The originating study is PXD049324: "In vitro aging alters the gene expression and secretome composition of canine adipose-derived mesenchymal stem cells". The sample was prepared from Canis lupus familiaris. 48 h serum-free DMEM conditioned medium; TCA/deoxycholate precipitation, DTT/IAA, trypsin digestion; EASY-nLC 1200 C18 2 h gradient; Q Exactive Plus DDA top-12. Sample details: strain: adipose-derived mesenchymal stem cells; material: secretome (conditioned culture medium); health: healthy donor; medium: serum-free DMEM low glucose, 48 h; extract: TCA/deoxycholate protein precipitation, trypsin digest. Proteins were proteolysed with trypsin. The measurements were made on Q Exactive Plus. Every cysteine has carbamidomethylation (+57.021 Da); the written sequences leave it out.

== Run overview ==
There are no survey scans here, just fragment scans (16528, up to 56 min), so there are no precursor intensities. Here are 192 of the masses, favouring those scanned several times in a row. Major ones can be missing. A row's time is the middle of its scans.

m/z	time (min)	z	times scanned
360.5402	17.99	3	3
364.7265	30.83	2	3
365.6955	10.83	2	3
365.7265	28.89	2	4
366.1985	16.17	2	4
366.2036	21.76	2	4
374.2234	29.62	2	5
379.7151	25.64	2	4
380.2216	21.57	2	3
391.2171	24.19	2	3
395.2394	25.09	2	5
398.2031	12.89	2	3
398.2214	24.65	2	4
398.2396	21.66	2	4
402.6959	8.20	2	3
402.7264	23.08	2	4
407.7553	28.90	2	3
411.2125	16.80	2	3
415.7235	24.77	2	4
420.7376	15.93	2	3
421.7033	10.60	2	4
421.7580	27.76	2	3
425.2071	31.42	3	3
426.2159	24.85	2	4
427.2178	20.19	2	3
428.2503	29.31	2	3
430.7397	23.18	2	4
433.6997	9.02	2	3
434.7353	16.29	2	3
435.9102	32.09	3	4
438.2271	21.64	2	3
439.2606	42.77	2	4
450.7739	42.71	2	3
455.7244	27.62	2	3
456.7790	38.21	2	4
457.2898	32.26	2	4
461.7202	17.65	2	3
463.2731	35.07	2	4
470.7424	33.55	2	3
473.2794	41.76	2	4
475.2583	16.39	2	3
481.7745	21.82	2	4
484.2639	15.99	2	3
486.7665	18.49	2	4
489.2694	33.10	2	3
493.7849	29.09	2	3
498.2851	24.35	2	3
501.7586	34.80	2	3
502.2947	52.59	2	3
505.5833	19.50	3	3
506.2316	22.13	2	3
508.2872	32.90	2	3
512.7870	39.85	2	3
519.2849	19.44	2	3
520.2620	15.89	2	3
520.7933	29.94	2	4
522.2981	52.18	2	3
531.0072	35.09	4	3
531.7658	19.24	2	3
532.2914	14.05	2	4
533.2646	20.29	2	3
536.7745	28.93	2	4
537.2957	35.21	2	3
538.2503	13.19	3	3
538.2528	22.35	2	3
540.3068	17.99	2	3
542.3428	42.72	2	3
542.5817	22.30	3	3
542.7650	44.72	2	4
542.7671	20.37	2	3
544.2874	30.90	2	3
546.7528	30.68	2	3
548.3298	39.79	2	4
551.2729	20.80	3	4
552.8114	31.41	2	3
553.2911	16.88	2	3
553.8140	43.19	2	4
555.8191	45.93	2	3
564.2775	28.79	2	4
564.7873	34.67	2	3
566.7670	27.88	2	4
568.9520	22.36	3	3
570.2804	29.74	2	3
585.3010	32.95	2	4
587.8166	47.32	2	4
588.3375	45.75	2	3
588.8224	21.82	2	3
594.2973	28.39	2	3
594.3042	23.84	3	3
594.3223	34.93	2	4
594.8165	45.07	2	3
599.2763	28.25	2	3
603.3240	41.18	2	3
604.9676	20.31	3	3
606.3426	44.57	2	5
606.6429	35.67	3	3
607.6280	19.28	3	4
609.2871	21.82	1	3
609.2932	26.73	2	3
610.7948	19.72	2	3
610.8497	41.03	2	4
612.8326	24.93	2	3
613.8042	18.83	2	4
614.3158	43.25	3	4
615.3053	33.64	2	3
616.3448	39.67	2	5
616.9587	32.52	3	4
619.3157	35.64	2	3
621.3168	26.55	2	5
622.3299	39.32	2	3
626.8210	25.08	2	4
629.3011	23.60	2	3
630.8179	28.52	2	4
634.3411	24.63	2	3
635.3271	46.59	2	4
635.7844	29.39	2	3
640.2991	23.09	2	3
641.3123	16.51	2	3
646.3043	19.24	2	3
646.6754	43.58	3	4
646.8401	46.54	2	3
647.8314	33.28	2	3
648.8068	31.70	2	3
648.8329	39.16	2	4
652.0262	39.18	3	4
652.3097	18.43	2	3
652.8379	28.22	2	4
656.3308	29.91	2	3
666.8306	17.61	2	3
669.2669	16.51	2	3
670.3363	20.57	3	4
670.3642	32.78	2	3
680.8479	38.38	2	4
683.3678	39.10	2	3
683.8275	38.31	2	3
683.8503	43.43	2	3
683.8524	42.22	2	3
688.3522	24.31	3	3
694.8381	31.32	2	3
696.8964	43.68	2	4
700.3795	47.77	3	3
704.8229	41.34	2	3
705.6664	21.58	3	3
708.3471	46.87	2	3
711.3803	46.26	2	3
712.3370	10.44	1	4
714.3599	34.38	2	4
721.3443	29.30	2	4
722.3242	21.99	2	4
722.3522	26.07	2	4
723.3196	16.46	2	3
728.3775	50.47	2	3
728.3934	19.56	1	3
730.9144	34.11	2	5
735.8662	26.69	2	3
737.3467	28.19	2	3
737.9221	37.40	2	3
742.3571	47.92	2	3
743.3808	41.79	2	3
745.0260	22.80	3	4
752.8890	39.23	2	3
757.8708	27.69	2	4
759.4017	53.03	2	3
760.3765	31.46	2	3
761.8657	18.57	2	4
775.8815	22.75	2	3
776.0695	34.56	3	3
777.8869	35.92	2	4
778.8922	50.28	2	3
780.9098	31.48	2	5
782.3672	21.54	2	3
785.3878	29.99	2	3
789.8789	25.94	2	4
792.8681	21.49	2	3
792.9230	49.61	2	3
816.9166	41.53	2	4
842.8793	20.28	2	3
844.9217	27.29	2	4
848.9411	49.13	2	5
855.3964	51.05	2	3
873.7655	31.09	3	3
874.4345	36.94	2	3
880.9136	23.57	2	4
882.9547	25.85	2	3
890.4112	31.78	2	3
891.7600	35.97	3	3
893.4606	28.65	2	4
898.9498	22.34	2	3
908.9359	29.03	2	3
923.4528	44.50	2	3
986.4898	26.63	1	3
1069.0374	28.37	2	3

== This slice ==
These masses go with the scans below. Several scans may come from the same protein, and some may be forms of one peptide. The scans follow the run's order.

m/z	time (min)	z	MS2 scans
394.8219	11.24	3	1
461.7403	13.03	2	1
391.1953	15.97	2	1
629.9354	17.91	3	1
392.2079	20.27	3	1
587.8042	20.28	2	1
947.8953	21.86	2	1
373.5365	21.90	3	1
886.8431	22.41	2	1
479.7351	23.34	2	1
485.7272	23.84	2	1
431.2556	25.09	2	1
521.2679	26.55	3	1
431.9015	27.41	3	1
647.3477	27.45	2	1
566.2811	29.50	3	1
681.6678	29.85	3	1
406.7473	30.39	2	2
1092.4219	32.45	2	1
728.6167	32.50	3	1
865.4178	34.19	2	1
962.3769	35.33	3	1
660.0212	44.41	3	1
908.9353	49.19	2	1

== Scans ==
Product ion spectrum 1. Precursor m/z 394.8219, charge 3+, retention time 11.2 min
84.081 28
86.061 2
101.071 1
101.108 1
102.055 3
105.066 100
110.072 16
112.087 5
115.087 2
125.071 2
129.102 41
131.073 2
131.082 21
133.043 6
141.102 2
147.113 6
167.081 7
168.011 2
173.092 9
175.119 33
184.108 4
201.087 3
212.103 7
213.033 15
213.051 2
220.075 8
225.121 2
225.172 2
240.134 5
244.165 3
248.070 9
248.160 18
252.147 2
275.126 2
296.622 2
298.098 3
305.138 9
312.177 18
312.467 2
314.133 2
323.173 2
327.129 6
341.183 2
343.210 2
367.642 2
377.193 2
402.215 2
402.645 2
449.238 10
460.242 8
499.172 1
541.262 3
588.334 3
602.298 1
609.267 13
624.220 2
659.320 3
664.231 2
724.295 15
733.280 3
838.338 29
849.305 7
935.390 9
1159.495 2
Best hit: SCPNDCHHR
Confidence: 99%
Assigned peaks: 110.072 (immonium H) | 112.087 (immonium R-17) | 133.043 (immonium C(cam)) | 175.119 (y1) | 220.075 (a2) | 225.121 (y3(2+)) | 248.070 (b2) | 296.622 (y4-17(2+)) | 305.138 (y4(2+)) | 312.177 (y2) | 312.467 (y7(3+)) | 327.129 (internal-PND) | 449.238 (y3) | 609.267 (y4) | 624.220 (internal-PNDCH) | 724.295 (y5) | 838.338 (y6) | 935.390 (y7)

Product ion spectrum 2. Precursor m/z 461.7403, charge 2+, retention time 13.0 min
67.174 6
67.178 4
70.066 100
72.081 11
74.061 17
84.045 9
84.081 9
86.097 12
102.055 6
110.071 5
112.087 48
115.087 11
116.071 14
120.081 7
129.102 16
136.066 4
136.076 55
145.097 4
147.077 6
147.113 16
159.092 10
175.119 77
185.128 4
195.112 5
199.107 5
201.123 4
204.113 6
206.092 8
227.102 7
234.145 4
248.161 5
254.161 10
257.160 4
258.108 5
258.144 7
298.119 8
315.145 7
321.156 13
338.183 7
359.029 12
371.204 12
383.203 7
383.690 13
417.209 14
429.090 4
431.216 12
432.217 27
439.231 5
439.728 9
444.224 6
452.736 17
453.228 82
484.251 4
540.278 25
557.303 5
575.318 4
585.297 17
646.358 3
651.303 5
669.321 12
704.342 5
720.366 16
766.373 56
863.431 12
Best hit: RPETTYR
Confidence: 99%
Assigned peaks: 70.066 (immonium P) | 74.061 (immonium T) | 84.045 (immonium E-18) | 102.055 (immonium E) | 112.087 (immonium R-17) | 136.076 (immonium Y) | 175.119 (y1) | 199.107 (internal-PE-28) | 227.102 (internal-PE) | 254.161 (b2) | 321.156 (y2-17) | 338.183 (y2) | 383.203 (b3) | 383.690 (y6(2+)) | 439.231 (y3) | 452.736 (precursor-18(2+)) | 453.228 (precursor-17(2+)) | 484.251 (b4) | 540.278 (y4) | 557.303 (a5) | 585.297 (b5) | 669.321 (y5) | 766.373 (y6)

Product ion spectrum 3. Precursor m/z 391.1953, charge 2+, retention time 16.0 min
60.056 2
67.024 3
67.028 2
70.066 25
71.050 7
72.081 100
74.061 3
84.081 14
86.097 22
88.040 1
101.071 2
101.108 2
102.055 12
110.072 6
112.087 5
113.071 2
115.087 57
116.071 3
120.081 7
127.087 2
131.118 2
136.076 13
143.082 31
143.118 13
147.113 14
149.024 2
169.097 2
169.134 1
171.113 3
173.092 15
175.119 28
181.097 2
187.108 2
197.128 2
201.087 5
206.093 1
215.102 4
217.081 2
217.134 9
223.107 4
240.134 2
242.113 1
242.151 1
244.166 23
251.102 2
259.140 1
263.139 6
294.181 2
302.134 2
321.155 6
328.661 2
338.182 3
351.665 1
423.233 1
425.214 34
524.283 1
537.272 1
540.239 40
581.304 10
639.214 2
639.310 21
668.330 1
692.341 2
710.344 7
Best hit: AAVDSYR
Confidence: 99%
Assigned peaks: 72.081 (immonium V) | 88.040 (immonium D) | 112.087 (immonium R-17) | 115.087 (a2) | 136.076 (immonium Y) | 143.082 (b2) | 143.118 (internal-AV-28) | 171.113 (internal-AV) | 175.119 (y1) | 187.108 (internal-VD-28) | 215.102 (internal-VD) | 223.107 (internal-SY-28) | 242.151 (b3) | 251.102 (internal-SY) | 302.134 (internal-VDS) | 321.155 (y2-17) | 338.182 (y2) | 425.214 (y3) | 540.239 (y4) | 639.310 (y5) | 692.341 (y6-18) | 710.344 (y6)

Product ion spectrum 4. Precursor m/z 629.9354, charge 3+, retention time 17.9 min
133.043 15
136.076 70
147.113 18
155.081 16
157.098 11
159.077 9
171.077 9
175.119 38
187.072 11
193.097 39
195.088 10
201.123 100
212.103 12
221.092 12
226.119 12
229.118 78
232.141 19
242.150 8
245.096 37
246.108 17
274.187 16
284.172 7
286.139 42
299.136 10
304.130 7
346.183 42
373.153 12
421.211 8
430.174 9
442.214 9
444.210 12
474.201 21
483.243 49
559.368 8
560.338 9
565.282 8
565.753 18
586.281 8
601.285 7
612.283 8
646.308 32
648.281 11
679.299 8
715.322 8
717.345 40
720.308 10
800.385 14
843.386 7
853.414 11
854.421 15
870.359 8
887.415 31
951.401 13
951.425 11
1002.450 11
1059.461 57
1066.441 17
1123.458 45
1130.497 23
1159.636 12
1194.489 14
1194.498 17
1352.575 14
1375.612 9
Best hit: VEGYSGTAGDSM[Oxidation]AYHNGR
Confidence: 99%
Assigned peaks: 136.076 (immonium Y) | 159.077 (internal-GT) | 175.119 (y1) | 187.072 (internal-EG) | 193.097 (internal-GY-28) | 201.123 (a2) | 221.092 (internal-GY) | 229.118 (b2) | 232.141 (y2) | 246.108 (internal-SGT) | 286.139 (b3) | 346.183 (y3) | 483.243 (y4) | 646.308 (y5) | 648.281 (y12(2+)) | 717.345 (y6) | 720.308 (y14(2+)) | 800.385 (y7-64) | 887.415 (y8-64) | 951.401 (y8) | 1059.461 (y10-64) | 1066.441 (y9) | 1123.458 (y10) | 1130.497 (y11-64) | 1194.498 (y11) | 1352.575 (y13)

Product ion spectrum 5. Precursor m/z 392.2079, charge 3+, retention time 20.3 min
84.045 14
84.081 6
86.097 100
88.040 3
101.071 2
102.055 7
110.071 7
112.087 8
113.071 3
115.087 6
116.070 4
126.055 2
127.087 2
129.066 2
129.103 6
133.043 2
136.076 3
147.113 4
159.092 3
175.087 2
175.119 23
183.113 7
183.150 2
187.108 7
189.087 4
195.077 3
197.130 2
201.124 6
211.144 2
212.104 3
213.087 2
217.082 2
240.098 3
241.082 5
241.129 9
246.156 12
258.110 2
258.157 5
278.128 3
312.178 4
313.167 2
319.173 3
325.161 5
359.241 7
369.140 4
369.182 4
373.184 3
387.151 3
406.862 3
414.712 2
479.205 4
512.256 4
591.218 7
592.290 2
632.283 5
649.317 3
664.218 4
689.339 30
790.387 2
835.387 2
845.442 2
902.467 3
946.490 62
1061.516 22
Best hit: LDTRPLCSGR
Confidence: 90%
Assigned peaks: 86.097 (immonium L/I) | 88.040 (immonium D) | 112.087 (immonium R-17) | 133.043 (immonium C(cam)) | 175.119 (y1) | 183.150 (internal-PL-28) | 189.087 (internal-DT-28) | 201.124 (a2) | 211.144 (internal-PL) | 217.082 (internal-DT) | 258.157 (internal-TR) | 319.173 (y3) | 373.184 (internal-DTR) | 414.712 (y7-17(2+)) | 479.205 (y4) | 592.290 (y5) | 689.339 (y6) | 845.442 (y7) | 946.490 (y8) | 1061.516 (y9)

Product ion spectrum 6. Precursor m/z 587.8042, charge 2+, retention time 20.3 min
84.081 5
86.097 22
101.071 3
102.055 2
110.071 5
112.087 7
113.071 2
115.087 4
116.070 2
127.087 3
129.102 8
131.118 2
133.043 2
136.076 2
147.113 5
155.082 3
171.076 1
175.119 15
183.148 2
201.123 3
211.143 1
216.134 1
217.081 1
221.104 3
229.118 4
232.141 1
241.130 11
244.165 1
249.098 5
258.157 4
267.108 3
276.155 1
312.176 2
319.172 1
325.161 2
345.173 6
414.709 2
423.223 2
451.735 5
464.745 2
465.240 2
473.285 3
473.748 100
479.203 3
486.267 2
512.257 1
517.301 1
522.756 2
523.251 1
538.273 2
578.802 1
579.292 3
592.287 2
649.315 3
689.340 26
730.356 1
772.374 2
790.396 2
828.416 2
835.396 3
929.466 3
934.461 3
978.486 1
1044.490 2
Same neutral mass as scan 5, at another charge and at about the same time. The peaks in common include scan 5's y1, y3, y4, y5 and y6.
Best hit: LDTRPLCSGR
Confidence: 99%
Assigned peaks: 86.097 (immonium L/I) | 112.087 (immonium R-17) | 133.043 (immonium C(cam)) | 175.119 (y1) | 183.148 (internal-PL-28) | 201.123 (a2) | 211.143 (internal-PL) | 217.081 (internal-DT) | 229.118 (b2) | 232.141 (y2) | 258.157 (internal-TR) | 319.172 (y3) | 345.173 (y6(2+)) | 414.709 (y7-17(2+)) | 423.223 (y7(2+)) | 464.745 (y8-18(2+)) | 473.748 (y8(2+)) | 479.203 (y4) | 486.267 (b4) | 578.802 (precursor-18(2+)) | 579.292 (precursor-17(2+)) | 592.287 (y5) | 689.340 (y6) | 828.416 (y7-17) | 929.466 (y8-17) | 1044.490 (y9-17)

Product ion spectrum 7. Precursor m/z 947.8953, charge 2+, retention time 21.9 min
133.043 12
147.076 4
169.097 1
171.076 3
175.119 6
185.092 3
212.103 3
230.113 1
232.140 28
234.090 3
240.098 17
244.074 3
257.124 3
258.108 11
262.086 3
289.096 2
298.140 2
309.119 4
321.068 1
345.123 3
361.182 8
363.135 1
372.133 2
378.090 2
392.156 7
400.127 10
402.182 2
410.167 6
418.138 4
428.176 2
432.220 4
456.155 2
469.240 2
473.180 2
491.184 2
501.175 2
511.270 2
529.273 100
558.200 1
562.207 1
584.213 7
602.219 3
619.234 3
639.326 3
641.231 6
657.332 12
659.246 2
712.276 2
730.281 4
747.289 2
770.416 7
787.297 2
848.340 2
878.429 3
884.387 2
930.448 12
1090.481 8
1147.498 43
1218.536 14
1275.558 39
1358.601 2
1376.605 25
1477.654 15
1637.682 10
Best hit: EQCTTGAGCCLQPAEGR
Confidence: 99%
Assigned peaks: 133.043 (immonium C(cam)) | 169.097 (internal-PA) | 175.119 (y1) | 230.113 (a2) | 232.140 (y2) | 234.090 (internal-CT-28) | 240.098 (b2-18) | 244.074 (internal-CT-18) | 258.108 (b2) | 262.086 (internal-CT) | 289.096 (internal-QC) | 298.140 (internal-PAE) | 321.068 (internal-CC) | 345.123 (internal-CTT-18) | 361.182 (y3) | 363.135 (internal-CTT) | 378.090 (internal-GCC) | 400.127 (b3-18) | 402.182 (internal-CLQ) | 418.138 (b3) | 432.220 (y4) | 501.175 (b4-18) | 529.273 (y5) | 602.219 (b5-18) | 639.326 (y6-18) | 657.332 (y6) | 659.246 (b6-18) | 730.281 (b7-18) | 770.416 (y7) | 787.297 (b8-18) | 930.448 (y8) | 1090.481 (y9) | 1147.498 (y10) | 1218.536 (y11) | 1275.558 (y12) | 1358.601 (y13-18) | 1376.605 (y13) | 1477.654 (y14) | 1637.682 (y15)

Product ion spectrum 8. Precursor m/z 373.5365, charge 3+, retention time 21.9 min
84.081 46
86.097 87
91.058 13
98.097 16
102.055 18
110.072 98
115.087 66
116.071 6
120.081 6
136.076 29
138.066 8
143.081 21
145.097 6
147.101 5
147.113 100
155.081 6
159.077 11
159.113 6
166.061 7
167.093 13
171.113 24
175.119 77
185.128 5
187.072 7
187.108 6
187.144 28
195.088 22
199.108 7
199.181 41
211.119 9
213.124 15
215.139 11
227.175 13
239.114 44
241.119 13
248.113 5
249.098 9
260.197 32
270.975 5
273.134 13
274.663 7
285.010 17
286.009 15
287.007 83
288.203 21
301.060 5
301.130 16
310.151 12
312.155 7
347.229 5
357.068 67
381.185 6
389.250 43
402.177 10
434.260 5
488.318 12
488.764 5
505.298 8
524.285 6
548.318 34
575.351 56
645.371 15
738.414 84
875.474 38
Best hit: AATHYSVTIR
Confidence: 99%
Assigned peaks: 86.097 (immonium L/I) | 110.072 (immonium H) | 115.087 (a2) | 136.076 (immonium Y) | 143.081 (b2) | 159.113 (internal-SV-28) | 175.119 (y1) | 187.108 (internal-SV) | 187.144 (internal-TI-28) | 211.119 (internal-TH-28) | 215.139 (internal-TI) | 239.114 (internal-TH) | 273.134 (internal-HY-28) | 288.203 (y2) | 301.130 (internal-HY) | 310.151 (internal-ATH) | 381.185 (b4) | 389.250 (y3) | 402.177 (internal-THY) | 488.318 (y4) | 488.764 (y8(2+)) | 524.285 (y9(2+)) | 575.351 (y5) | 738.414 (y6) | 875.474 (y7)

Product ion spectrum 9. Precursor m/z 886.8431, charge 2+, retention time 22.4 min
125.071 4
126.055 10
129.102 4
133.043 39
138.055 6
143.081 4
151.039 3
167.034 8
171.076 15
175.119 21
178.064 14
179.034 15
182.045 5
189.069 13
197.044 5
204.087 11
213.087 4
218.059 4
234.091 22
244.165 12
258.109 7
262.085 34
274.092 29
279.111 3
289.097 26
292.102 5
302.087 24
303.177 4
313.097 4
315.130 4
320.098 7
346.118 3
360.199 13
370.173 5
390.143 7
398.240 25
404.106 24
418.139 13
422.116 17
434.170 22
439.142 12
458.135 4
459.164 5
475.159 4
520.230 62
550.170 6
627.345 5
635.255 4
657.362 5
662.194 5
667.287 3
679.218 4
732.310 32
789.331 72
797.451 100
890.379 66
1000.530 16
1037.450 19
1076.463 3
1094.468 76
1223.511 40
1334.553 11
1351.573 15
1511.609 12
Best hit: CTCQEGFTGPDCGQR
Confidence: 99%
Assigned peaks: 133.043 (a1) | 175.119 (y1) | 213.087 (internal-PD) | 218.059 (internal-CG) | 234.091 (a2) | 258.109 (internal-QE) | 262.085 (b2) | 289.097 (internal-CQ) | 303.177 (y2) | 315.130 (internal-QEG) | 346.118 (internal-CGQ) | 360.199 (y3) | 390.143 (internal-TCQ) | 404.106 (b3-18) | 418.139 (internal-CQE) | 422.116 (b3) | 475.159 (internal-CQEG) | 520.230 (y4) | 550.170 (b4) | 635.255 (y5) | 662.194 (b5-17) | 667.287 (y12-18(2+)) | 679.218 (b5) | 732.310 (y6) | 789.331 (y7) | 890.379 (y8) | 1037.450 (y9) | 1076.463 (y10-18) | 1094.468 (y10) | 1223.511 (y11) | 1334.553 (y12-17) | 1351.573 (y12) | 1511.609 (y13)

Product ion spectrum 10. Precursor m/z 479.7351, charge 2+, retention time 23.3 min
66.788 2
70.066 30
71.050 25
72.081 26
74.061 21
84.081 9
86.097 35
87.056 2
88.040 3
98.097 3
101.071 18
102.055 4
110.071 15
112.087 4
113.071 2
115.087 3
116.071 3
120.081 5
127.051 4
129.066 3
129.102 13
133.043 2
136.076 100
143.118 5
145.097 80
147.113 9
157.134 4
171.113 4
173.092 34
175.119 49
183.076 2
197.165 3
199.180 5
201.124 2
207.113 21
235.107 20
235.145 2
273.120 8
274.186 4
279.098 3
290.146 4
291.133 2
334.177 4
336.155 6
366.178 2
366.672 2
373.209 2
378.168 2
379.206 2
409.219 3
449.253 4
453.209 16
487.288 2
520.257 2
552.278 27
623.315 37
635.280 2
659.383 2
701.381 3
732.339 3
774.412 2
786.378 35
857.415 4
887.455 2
Best hit: TAYAVYDR
Confidence: 99%
Assigned peaks: 72.081 (immonium V) | 74.061 (a1) | 88.040 (immonium D) | 112.087 (immonium R-17) | 136.076 (immonium Y) | 143.118 (internal-AV-28) | 145.097 (a2) | 171.113 (internal-AV) | 173.092 (b2) | 175.119 (y1) | 207.113 (internal-AY-28) | 235.107 (internal-AY) | 273.120 (y2-17) | 279.098 (internal-YD) | 290.146 (y2) | 334.177 (internal-YAV) | 336.155 (b3) | 378.168 (internal-VYD) | 453.209 (y3) | 552.278 (y4) | 623.315 (y5) | 786.378 (y6) | 857.415 (y7)

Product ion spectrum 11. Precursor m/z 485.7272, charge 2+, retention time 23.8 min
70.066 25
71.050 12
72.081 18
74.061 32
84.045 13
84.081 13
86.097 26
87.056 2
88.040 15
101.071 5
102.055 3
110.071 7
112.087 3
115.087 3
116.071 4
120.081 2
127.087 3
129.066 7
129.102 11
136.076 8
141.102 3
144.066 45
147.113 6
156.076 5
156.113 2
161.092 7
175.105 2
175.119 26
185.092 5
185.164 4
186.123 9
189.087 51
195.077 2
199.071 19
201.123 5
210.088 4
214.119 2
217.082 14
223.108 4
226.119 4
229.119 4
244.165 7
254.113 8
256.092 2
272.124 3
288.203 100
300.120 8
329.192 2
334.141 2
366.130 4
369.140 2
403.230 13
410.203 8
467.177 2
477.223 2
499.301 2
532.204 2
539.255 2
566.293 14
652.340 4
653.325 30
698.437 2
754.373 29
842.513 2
Best hit: DTTSYDLR
Confidence: 99%
Assigned peaks: 74.061 (immonium T) | 86.097 (immonium L/I) | 88.040 (a1) | 112.087 (immonium R-17) | 136.076 (immonium Y) | 175.119 (y1) | 189.087 (a2) | 199.071 (b2-18) | 201.123 (internal-DL-28) | 217.082 (b2) | 229.119 (internal-DL) | 288.203 (y2) | 300.120 (b3-18) | 366.130 (internal-SYD) | 403.230 (y3) | 467.177 (internal-TSYD) | 566.293 (y4) | 653.325 (y5) | 754.373 (y6)

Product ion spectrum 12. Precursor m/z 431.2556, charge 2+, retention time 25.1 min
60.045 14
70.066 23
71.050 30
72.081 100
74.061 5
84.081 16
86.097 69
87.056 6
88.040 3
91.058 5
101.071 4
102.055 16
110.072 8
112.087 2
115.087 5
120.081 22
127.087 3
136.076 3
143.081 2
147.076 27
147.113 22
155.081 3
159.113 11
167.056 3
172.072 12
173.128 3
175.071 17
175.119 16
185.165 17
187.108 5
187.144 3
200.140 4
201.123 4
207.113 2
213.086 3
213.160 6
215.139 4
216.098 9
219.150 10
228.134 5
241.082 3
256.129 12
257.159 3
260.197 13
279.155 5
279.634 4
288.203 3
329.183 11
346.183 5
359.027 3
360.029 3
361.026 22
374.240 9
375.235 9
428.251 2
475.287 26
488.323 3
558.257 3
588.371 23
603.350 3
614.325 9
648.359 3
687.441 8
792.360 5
Best hit: SSVITNLK
Confidence: 99%
Assigned peaks: 60.045 (a1) | 72.081 (immonium V) | 74.061 (immonium T) | 84.081 (immonium K-17) | 86.097 (immonium L/I) | 87.056 (immonium N) | 147.076 (a2) | 147.113 (y1) | 159.113 (internal-SV-28) | 175.071 (b2) | 185.165 (internal-VI-28) | 187.108 (internal-SV) | 187.144 (internal-IT-28) | 200.140 (internal-NL-28) | 213.160 (internal-VI) | 215.139 (internal-IT) | 216.098 (internal-TN) | 228.134 (internal-NL) | 256.129 (b3-18) | 260.197 (y2) | 329.183 (internal-ITN) | 374.240 (y3) | 428.251 (internal-VITN) | 475.287 (y4) | 588.371 (y5) | 687.441 (y6)

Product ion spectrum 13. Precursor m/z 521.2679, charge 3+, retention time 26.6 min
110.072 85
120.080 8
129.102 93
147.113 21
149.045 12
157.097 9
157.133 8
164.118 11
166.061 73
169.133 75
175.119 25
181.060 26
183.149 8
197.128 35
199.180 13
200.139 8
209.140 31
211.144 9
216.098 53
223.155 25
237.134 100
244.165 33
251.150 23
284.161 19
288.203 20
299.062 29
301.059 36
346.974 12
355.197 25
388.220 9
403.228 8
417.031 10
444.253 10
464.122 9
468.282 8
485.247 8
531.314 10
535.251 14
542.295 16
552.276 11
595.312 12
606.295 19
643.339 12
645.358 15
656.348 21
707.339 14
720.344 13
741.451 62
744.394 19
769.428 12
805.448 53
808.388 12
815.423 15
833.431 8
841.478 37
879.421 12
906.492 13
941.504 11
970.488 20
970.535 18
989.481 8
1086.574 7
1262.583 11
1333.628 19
Best hit: SQPVSAIATTAM[Oxidation]GSPK
Confidence: 90%
Assigned peaks: 129.102 (y1-18) | 147.113 (y1) | 157.097 (y3-18(2+)) | 216.098 (b2) | 244.165 (y2) | 388.220 (y4) | 535.251 (y5) | 542.295 (y6-64) | 552.276 (b6-18) | 606.295 (y6) | 643.339 (y7-64) | 707.339 (y7) | 808.388 (y8) | 815.423 (y9-64) | 879.421 (y9) | 1086.574 (y12-64)

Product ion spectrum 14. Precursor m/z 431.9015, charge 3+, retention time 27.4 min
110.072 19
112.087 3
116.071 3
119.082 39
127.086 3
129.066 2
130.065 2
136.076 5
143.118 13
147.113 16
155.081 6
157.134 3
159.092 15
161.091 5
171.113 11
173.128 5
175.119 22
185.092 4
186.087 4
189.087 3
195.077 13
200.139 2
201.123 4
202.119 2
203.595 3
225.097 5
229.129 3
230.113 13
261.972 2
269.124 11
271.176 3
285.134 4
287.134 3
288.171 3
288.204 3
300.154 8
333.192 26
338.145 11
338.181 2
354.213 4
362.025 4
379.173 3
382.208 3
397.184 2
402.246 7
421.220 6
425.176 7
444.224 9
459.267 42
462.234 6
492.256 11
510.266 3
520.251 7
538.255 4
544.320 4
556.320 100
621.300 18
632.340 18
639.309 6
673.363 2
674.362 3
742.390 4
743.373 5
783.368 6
Best hit: EAHSLTVPGNLR
Confidence: 99%
Assigned peaks: 110.072 (immonium H) | 112.087 (immonium R-17) | 127.086 (internal-PG-28) | 155.081 (internal-PG) | 173.128 (internal-SL-28) | 175.119 (y1) | 201.123 (internal-SL) | 225.097 (internal-HS) | 269.124 (internal-PGN) | 271.176 (y2-17) | 288.204 (y2) | 338.145 (b3) | 338.181 (internal-HSL) | 382.208 (internal-PGNL) | 397.184 (a4) | 402.246 (y3) | 425.176 (b4) | 459.267 (y4) | 520.251 (b5-18) | 556.320 (y5) | 621.300 (b6-18) | 639.309 (b6)

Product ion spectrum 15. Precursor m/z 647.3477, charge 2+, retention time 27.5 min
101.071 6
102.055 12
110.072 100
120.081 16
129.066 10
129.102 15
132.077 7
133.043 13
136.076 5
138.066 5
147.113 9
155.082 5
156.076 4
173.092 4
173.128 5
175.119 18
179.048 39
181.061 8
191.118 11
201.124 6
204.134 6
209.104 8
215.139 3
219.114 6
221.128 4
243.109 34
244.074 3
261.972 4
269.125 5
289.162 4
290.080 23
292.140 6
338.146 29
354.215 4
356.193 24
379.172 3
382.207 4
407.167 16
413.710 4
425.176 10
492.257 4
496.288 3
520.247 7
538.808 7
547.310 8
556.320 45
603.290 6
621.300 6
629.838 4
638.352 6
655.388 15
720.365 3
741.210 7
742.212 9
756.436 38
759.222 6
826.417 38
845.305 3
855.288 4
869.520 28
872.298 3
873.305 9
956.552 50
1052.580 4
The same neutral mass as scan 14, in a different charge state and at about the same time. The peaks in common include that scan's b3, b4, y1 and y5.
Best hit: EAHSLTVPGNLR
Confidence: 99%
Assigned peaks: 102.055 (a1) | 110.072 (immonium H) | 155.082 (internal-PG) | 173.092 (a2) | 173.128 (internal-SL-28) | 175.119 (y1) | 201.124 (internal-SL) | 209.104 (internal-AH) | 215.139 (internal-LT) | 269.125 (internal-PGN) | 338.146 (b3) | 382.207 (internal-PGNL) | 407.167 (b4-18) | 425.176 (b4) | 520.247 (b5-18) | 547.310 (y10(2+)) | 556.320 (y5) | 621.300 (b6-18) | 655.388 (y6) | 720.365 (b7-18) | 756.436 (y7) | 869.520 (y8) | 956.552 (y9)

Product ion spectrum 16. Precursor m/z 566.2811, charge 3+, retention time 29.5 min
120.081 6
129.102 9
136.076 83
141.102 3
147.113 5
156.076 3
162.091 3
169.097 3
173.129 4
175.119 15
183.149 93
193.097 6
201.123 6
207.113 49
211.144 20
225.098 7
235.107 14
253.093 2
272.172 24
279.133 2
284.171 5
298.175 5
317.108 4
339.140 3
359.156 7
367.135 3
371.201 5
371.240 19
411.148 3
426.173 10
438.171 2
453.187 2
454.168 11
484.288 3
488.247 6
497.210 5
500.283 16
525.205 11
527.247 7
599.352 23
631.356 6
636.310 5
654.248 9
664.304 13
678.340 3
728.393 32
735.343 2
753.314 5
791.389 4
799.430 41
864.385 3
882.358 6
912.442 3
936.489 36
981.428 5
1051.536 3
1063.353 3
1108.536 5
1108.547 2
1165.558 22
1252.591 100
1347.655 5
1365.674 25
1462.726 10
Best hit: YAPISGGDHAEVEVPR
Confidence: 99%
Assigned peaks: 136.076 (immonium Y) | 141.102 (internal-AP-28) | 169.097 (internal-AP) | 173.129 (internal-IS-28) | 175.119 (y1) | 183.149 (internal-PI-28) | 201.123 (internal-IS) | 207.113 (a2) | 211.144 (internal-PI) | 225.098 (internal-DH-28) | 235.107 (b2) | 253.093 (internal-DH) | 272.172 (y2) | 298.175 (internal-PIS) | 317.108 (internal-SGGD) | 367.135 (internal-GGDH) | 371.240 (y3) | 488.247 (y14(3+)) | 500.283 (y4) | 527.247 (internal-PISGGD) | 599.352 (y5) | 728.393 (y6) | 799.430 (y7) | 936.489 (y8) | 1108.536 (y10) | 1165.558 (y11) | 1252.591 (y12) | 1347.655 (y13-18) | 1365.674 (y13) | 1462.726 (y14)

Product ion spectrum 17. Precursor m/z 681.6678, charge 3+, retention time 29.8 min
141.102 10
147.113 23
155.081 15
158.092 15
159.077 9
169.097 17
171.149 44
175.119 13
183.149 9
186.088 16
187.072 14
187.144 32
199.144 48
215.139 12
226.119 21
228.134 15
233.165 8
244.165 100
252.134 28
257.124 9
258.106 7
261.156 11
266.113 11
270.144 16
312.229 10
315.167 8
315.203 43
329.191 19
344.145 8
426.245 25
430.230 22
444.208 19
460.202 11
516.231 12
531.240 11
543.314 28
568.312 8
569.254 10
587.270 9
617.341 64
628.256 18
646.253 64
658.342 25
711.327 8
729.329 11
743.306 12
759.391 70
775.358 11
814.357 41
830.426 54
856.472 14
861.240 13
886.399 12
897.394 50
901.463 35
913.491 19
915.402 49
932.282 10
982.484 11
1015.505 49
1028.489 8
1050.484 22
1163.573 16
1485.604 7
Best hit: ADKESDPATINAATDLDAPK
Confidence: 99%
Assigned peaks: 141.102 (internal-PA-28) | 147.113 (y1) | 158.092 (internal-NA-28) | 159.077 (a2) | 169.097 (internal-PA) | 186.088 (internal-NA) | 187.072 (b2) | 187.144 (internal-TI-28) | 215.139 (internal-TI) | 228.134 (internal-IN) | 244.165 (y2) | 252.134 (internal-PAT-18) | 257.124 (internal-NAA) | 270.144 (internal-PAT) | 315.167 (b3) | 315.203 (y3) | 344.145 (internal-DLD) | 430.230 (y4) | 444.208 (b4) | 460.202 (internal-DKES) | 531.240 (b5) | 543.314 (y5) | 568.312 (internal-PATINA) | 628.256 (b6-18) | 658.342 (y6) | 759.391 (y7) | 814.357 (b8) | 830.426 (y8) | 897.394 (b9-18) | 901.463 (y9) | 915.402 (b9) | 1015.505 (y10) | 1028.489 (b10)

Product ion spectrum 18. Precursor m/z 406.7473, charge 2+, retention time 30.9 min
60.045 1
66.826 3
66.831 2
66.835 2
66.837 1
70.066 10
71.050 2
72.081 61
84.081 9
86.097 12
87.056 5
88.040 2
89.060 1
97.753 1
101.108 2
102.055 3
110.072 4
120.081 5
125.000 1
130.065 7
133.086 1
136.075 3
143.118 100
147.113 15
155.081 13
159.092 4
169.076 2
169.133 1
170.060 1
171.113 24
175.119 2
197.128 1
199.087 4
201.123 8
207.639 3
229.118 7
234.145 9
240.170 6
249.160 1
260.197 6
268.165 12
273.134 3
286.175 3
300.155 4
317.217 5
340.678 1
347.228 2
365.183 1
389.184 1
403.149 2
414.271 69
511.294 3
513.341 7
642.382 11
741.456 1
Best hit: AVEVPGLK
Confidence: 99%
Assigned peaks: 70.066 (immonium P) | 72.081 (immonium V) | 84.081 (immonium K-17) | 86.097 (immonium L/I) | 101.108 (immonium K) | 102.055 (immonium E) | 143.118 (a2) | 147.113 (y1) | 155.081 (internal-PG) | 169.133 (internal-VP-28) | 171.113 (b2) | 197.128 (internal-VP) | 201.123 (internal-VE-28) | 207.639 (y4(2+)) | 229.118 (internal-VE) | 260.197 (y2) | 268.165 (internal-PGL) | 300.155 (b3) | 317.217 (y3) | 414.271 (y4) | 513.341 (y5) | 642.382 (y6) | 741.456 (y7)

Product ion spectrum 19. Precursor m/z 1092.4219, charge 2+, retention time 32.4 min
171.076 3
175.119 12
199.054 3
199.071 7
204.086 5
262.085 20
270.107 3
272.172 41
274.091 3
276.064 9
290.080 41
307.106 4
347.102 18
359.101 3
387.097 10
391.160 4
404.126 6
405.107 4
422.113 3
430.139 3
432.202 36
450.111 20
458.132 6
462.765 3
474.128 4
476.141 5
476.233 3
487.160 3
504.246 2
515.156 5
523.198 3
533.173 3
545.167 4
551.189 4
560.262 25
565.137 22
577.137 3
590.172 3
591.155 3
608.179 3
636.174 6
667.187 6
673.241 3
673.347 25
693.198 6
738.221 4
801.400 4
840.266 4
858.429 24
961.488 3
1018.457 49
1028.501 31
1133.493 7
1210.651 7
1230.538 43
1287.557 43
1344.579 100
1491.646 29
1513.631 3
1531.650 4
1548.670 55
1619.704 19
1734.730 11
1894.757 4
Best hit: CECDAGFGGPDCGQLQCPR
Confidence: 99%
Assigned peaks: 175.119 (y1) | 262.085 (a2) | 270.107 (internal-GPD) | 272.172 (y2) | 276.064 (internal-CD) | 290.080 (b2) | 347.102 (internal-CDA) | 387.097 (internal-ECD-18) | 391.160 (internal-DAGF) | 404.126 (internal-CDAG) | 405.107 (internal-ECD) | 422.113 (a3) | 430.139 (internal-GPDC) | 432.202 (y3) | 450.111 (b3) | 560.262 (y4) | 565.137 (b4) | 608.179 (a5) | 636.174 (b5) | 673.347 (y5) | 693.198 (b6) | 801.400 (y6) | 840.266 (b7) | 858.429 (y7) | 1018.457 (y8) | 1133.493 (y9) | 1230.538 (y10) | 1287.557 (y11) | 1344.579 (y12) | 1491.646 (y13) | 1531.650 (y14-17) | 1548.670 (y14) | 1619.704 (y15) | 1734.730 (y16) | 1894.757 (y17)

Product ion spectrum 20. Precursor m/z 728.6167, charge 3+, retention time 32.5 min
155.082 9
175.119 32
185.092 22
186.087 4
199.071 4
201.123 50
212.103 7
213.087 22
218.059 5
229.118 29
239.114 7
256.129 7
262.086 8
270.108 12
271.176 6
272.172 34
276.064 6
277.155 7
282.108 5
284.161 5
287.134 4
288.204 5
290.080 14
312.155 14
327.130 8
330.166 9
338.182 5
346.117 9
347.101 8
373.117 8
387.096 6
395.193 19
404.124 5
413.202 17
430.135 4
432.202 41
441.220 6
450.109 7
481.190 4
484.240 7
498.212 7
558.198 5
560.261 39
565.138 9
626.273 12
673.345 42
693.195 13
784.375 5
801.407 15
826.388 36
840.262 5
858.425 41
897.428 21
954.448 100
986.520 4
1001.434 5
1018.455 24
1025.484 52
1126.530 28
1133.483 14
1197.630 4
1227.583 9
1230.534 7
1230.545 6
Same neutral mass as scan 19, in a different charge state and at about the same time. Recurring here: scan 19's y3, y4, y5, y6, y7, y8, y9 and y10.
Best hit: CECDAGFGGPDCGQLQCPR
Confidence: 99%
Assigned peaks: 175.119 (y1) | 212.103 (internal-GGP) | 262.086 (a2) | 270.108 (internal-GPD) | 272.172 (y2) | 290.080 (b2) | 327.130 (internal-GGPD) | 346.117 (internal-CGQ) | 347.101 (internal-CDA) | 373.117 (internal-PDC) | 404.124 (internal-CDAG) | 432.202 (y3) | 450.109 (b3) | 558.198 (internal-PDCGQ) | 560.261 (y4) | 565.138 (b4) | 673.345 (y5) | 693.195 (b6) | 784.375 (y6-17) | 801.407 (y6) | 840.262 (b7) | 858.425 (y7) | 1001.434 (y8-17) | 1018.455 (y8) | 1133.483 (y9) | 1230.534 (y10)

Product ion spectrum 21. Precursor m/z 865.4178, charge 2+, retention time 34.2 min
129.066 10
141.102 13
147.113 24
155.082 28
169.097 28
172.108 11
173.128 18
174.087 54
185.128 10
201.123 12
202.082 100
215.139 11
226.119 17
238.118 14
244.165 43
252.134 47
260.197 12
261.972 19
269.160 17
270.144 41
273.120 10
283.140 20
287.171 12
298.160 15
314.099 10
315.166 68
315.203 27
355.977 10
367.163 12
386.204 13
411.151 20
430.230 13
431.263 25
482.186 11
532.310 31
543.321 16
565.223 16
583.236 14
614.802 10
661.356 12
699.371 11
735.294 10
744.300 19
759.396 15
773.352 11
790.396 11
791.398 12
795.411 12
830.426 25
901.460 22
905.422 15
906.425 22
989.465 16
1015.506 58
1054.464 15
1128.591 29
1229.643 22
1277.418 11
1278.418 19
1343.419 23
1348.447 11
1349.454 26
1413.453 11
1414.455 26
Best hit: ESDPATINAATDLDAPK at M+1
Confidence: 99%
Assigned peaks: 147.113 (y1) | 244.165 (y2) | 252.134 (internal-PAT-18) | 270.144 (internal-PAT) | 314.099 (b3-18) | 315.203 (y3) | 411.151 (b4-18) | 430.230 (y4) | 482.186 (b5-18) | 543.321 (y5) | 583.236 (b6-18) | 699.371 (y14(2+)) | 759.396 (y7) | 791.398 (y16-18(2+)) | 830.426 (y8) | 901.460 (y9) | 1015.506 (y10) | 1054.464 (b11-17) | 1128.591 (y11) | 1229.643 (y12)

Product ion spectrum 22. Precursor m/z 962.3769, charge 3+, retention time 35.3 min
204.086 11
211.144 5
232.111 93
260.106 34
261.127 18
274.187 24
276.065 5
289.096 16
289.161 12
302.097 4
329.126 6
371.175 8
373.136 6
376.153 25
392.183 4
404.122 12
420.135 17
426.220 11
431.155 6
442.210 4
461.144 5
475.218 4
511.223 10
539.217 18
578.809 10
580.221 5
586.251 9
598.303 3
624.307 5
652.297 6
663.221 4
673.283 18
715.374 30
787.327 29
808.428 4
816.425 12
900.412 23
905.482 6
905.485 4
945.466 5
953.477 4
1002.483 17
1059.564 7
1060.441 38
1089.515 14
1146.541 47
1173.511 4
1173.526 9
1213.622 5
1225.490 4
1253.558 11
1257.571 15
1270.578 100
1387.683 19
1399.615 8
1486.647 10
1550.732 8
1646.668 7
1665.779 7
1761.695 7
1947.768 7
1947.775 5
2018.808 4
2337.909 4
Best hit: CVCQDGFAGEDCSEPLCLNSCHNR
Confidence: 99%
Assigned peaks: 211.144 (internal-PL) | 232.111 (a2) | 260.106 (b2) | 276.065 (internal-DC) | 289.096 (internal-CQ) | 289.161 (y2) | 302.097 (internal-GED) | 371.175 (internal-PLC) | 373.136 (internal-AGED) | 404.122 (internal-CQD) | 420.135 (b3) | 426.220 (y3) | 461.144 (internal-CQDG) | 586.251 (y4) | 598.303 (internal-PLCLN) | 663.221 (b5) | 673.283 (y5) | 787.327 (y6) | 900.412 (y7) | 1060.441 (y8) | 1173.526 (y9) | 1253.558 (y10-17) | 1270.578 (y10) | 1399.615 (y11) | 1486.647 (y12) | 1646.668 (y13) | 1761.695 (y14) | 1947.775 (y16) | 2018.808 (y17) | 2337.909 (y20)

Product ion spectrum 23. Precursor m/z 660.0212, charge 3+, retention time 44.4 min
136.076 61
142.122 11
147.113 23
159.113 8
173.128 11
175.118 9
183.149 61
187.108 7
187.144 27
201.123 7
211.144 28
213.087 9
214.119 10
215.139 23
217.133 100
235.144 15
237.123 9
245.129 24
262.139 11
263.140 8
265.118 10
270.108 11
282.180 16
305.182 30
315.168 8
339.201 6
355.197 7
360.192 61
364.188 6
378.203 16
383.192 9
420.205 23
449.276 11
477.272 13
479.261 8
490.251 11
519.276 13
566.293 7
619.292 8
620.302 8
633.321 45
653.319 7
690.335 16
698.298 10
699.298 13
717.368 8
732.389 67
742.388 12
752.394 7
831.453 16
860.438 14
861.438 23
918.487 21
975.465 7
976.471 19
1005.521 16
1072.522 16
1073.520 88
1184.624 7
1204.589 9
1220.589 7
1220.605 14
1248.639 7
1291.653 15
Best hit: ITYVPIAGGTSSVVNVDGTK
Confidence: 99%
Assigned peaks: 136.076 (immonium Y) | 147.113 (y1) | 159.113 (internal-SV-28) | 183.149 (internal-PI-28) | 187.108 (internal-SV) | 187.144 (a2) | 211.144 (internal-PI) | 214.119 (internal-VN) | 215.139 (b2) | 235.144 (internal-YV-28) | 237.123 (internal-TY-28) | 263.140 (internal-YV) | 265.118 (internal-TY) | 282.180 (internal-PIA) | 305.182 (y3) | 339.201 (internal-PIAG) | 360.192 (b3-18) | 364.188 (internal-TYV) | 378.203 (b3) | 420.205 (y4) | 449.276 (a4) | 477.272 (b4) | 519.276 (y5) | 633.321 (y6) | 732.389 (y7) | 742.388 (y16-18(2+)) | 831.453 (y8) | 918.487 (y9) | 1005.521 (y10) | 1220.605 (y13) | 1291.653 (y14)

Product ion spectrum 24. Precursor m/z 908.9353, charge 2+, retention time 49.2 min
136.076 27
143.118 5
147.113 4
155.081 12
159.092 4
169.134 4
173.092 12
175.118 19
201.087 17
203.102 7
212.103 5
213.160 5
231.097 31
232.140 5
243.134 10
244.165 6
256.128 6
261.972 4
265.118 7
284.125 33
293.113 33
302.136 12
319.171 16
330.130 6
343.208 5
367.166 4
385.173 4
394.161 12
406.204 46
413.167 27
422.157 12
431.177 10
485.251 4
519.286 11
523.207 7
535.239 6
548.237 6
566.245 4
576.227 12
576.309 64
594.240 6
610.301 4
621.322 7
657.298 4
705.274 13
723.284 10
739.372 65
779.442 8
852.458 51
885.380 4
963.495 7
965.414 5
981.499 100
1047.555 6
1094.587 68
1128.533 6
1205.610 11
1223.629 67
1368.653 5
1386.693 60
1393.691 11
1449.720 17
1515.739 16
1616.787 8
Best hit: EATEYEIELYGISSGR
Confidence: 99%
Assigned peaks: 136.076 (immonium Y) | 173.092 (a2) | 175.118 (y1) | 201.087 (b2) | 203.102 (internal-TE-28) | 231.097 (internal-TE) | 232.140 (y2) | 243.134 (internal-EI) | 265.118 (internal-EY-28) | 284.125 (b3-18) | 293.113 (internal-EY) | 302.136 (b3) | 319.171 (y3) | 394.161 (internal-TEY) | 406.204 (y4) | 413.167 (b4-18) | 422.157 (internal-EYE) | 431.177 (b4) | 519.286 (y5) | 523.207 (internal-TEYE) | 535.239 (internal-EYEI) | 566.245 (a5) | 576.227 (b5-18) | 576.309 (y6) | 594.240 (b5) | 705.274 (b6-18) | 723.284 (b6) | 739.372 (y7) | 852.458 (y8) | 963.495 (y9-18) | 965.414 (b8) | 981.499 (y9) | 1094.587 (y10) | 1205.610 (y11-18) | 1223.629 (y11) | 1386.693 (y12) | 1515.739 (y13) | 1616.787 (y14)

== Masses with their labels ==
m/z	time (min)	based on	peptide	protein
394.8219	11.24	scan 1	SCPNDCHHR	TNC
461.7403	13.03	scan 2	RPETTYR	TNC
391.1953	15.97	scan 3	AAVDSYR	TNC
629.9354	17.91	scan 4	VEGYSGTAGDSM[Oxidation]AYHNGR	TNC
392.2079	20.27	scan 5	LDTRPLCSGR	TNC
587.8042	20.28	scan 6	LDTRPLCSGR	TNC
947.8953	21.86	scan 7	EQCTTGAGCCLQPAEGR	TNC
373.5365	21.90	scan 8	AATHYSVTIR	TNC
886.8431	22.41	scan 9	CTCQEGFTGPDCGQR	TNC
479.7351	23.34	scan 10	TAYAVYDR	TNC
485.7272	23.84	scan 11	DTTSYDLR	TNC
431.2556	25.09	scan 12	SSVITNLK	TNC
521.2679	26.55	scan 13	SQPVSAIATTAM[Oxidation]GSPK	TNC
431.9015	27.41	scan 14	EAHSLTVPGNLR	TNC
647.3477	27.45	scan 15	EAHSLTVPGNLR	TNC
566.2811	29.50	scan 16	YAPISGGDHAEVEVPR	TNC
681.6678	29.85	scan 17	ADKESDPATINAATDLDAPK	TNC
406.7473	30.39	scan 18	AVEVPGLK	TNC
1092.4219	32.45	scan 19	CECDAGFGGPDCGQLQCPR	TNC
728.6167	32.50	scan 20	CECDAGFGGPDCGQLQCPR	TNC
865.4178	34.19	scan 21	ESDPATINAATDLDAPK at M+1	TNC
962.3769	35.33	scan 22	CVCQDGFAGEDCSEPLCLNSCHNR	TNC
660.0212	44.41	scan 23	ITYVPIAGGTSSVVNVDGTK	TNC
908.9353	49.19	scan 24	EATEYEIELYGISSGR	TNC

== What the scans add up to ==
- Scans 1, 2, 3, 4, 5, 6, 7, 8, 9, 10, 11, 12, 13, 14, 15, 16, 17, 18, 19, 20, 21, 22, 23 and 24: 21 peptides of Tenascin (TNC, A0A8I3NFV4). These scans cover residues 138-164, 268-291, 376-384, 392-410, 578-592, 763-769, 918-924, 927-942, 970-989, 1034-1041, 1128-1135, 1227-1236, 1298-1309, 1583-1590, 1865-1880, 1882-1897, 1925-1944, 2265-2272 and 2286-2303 of its 2384 residues.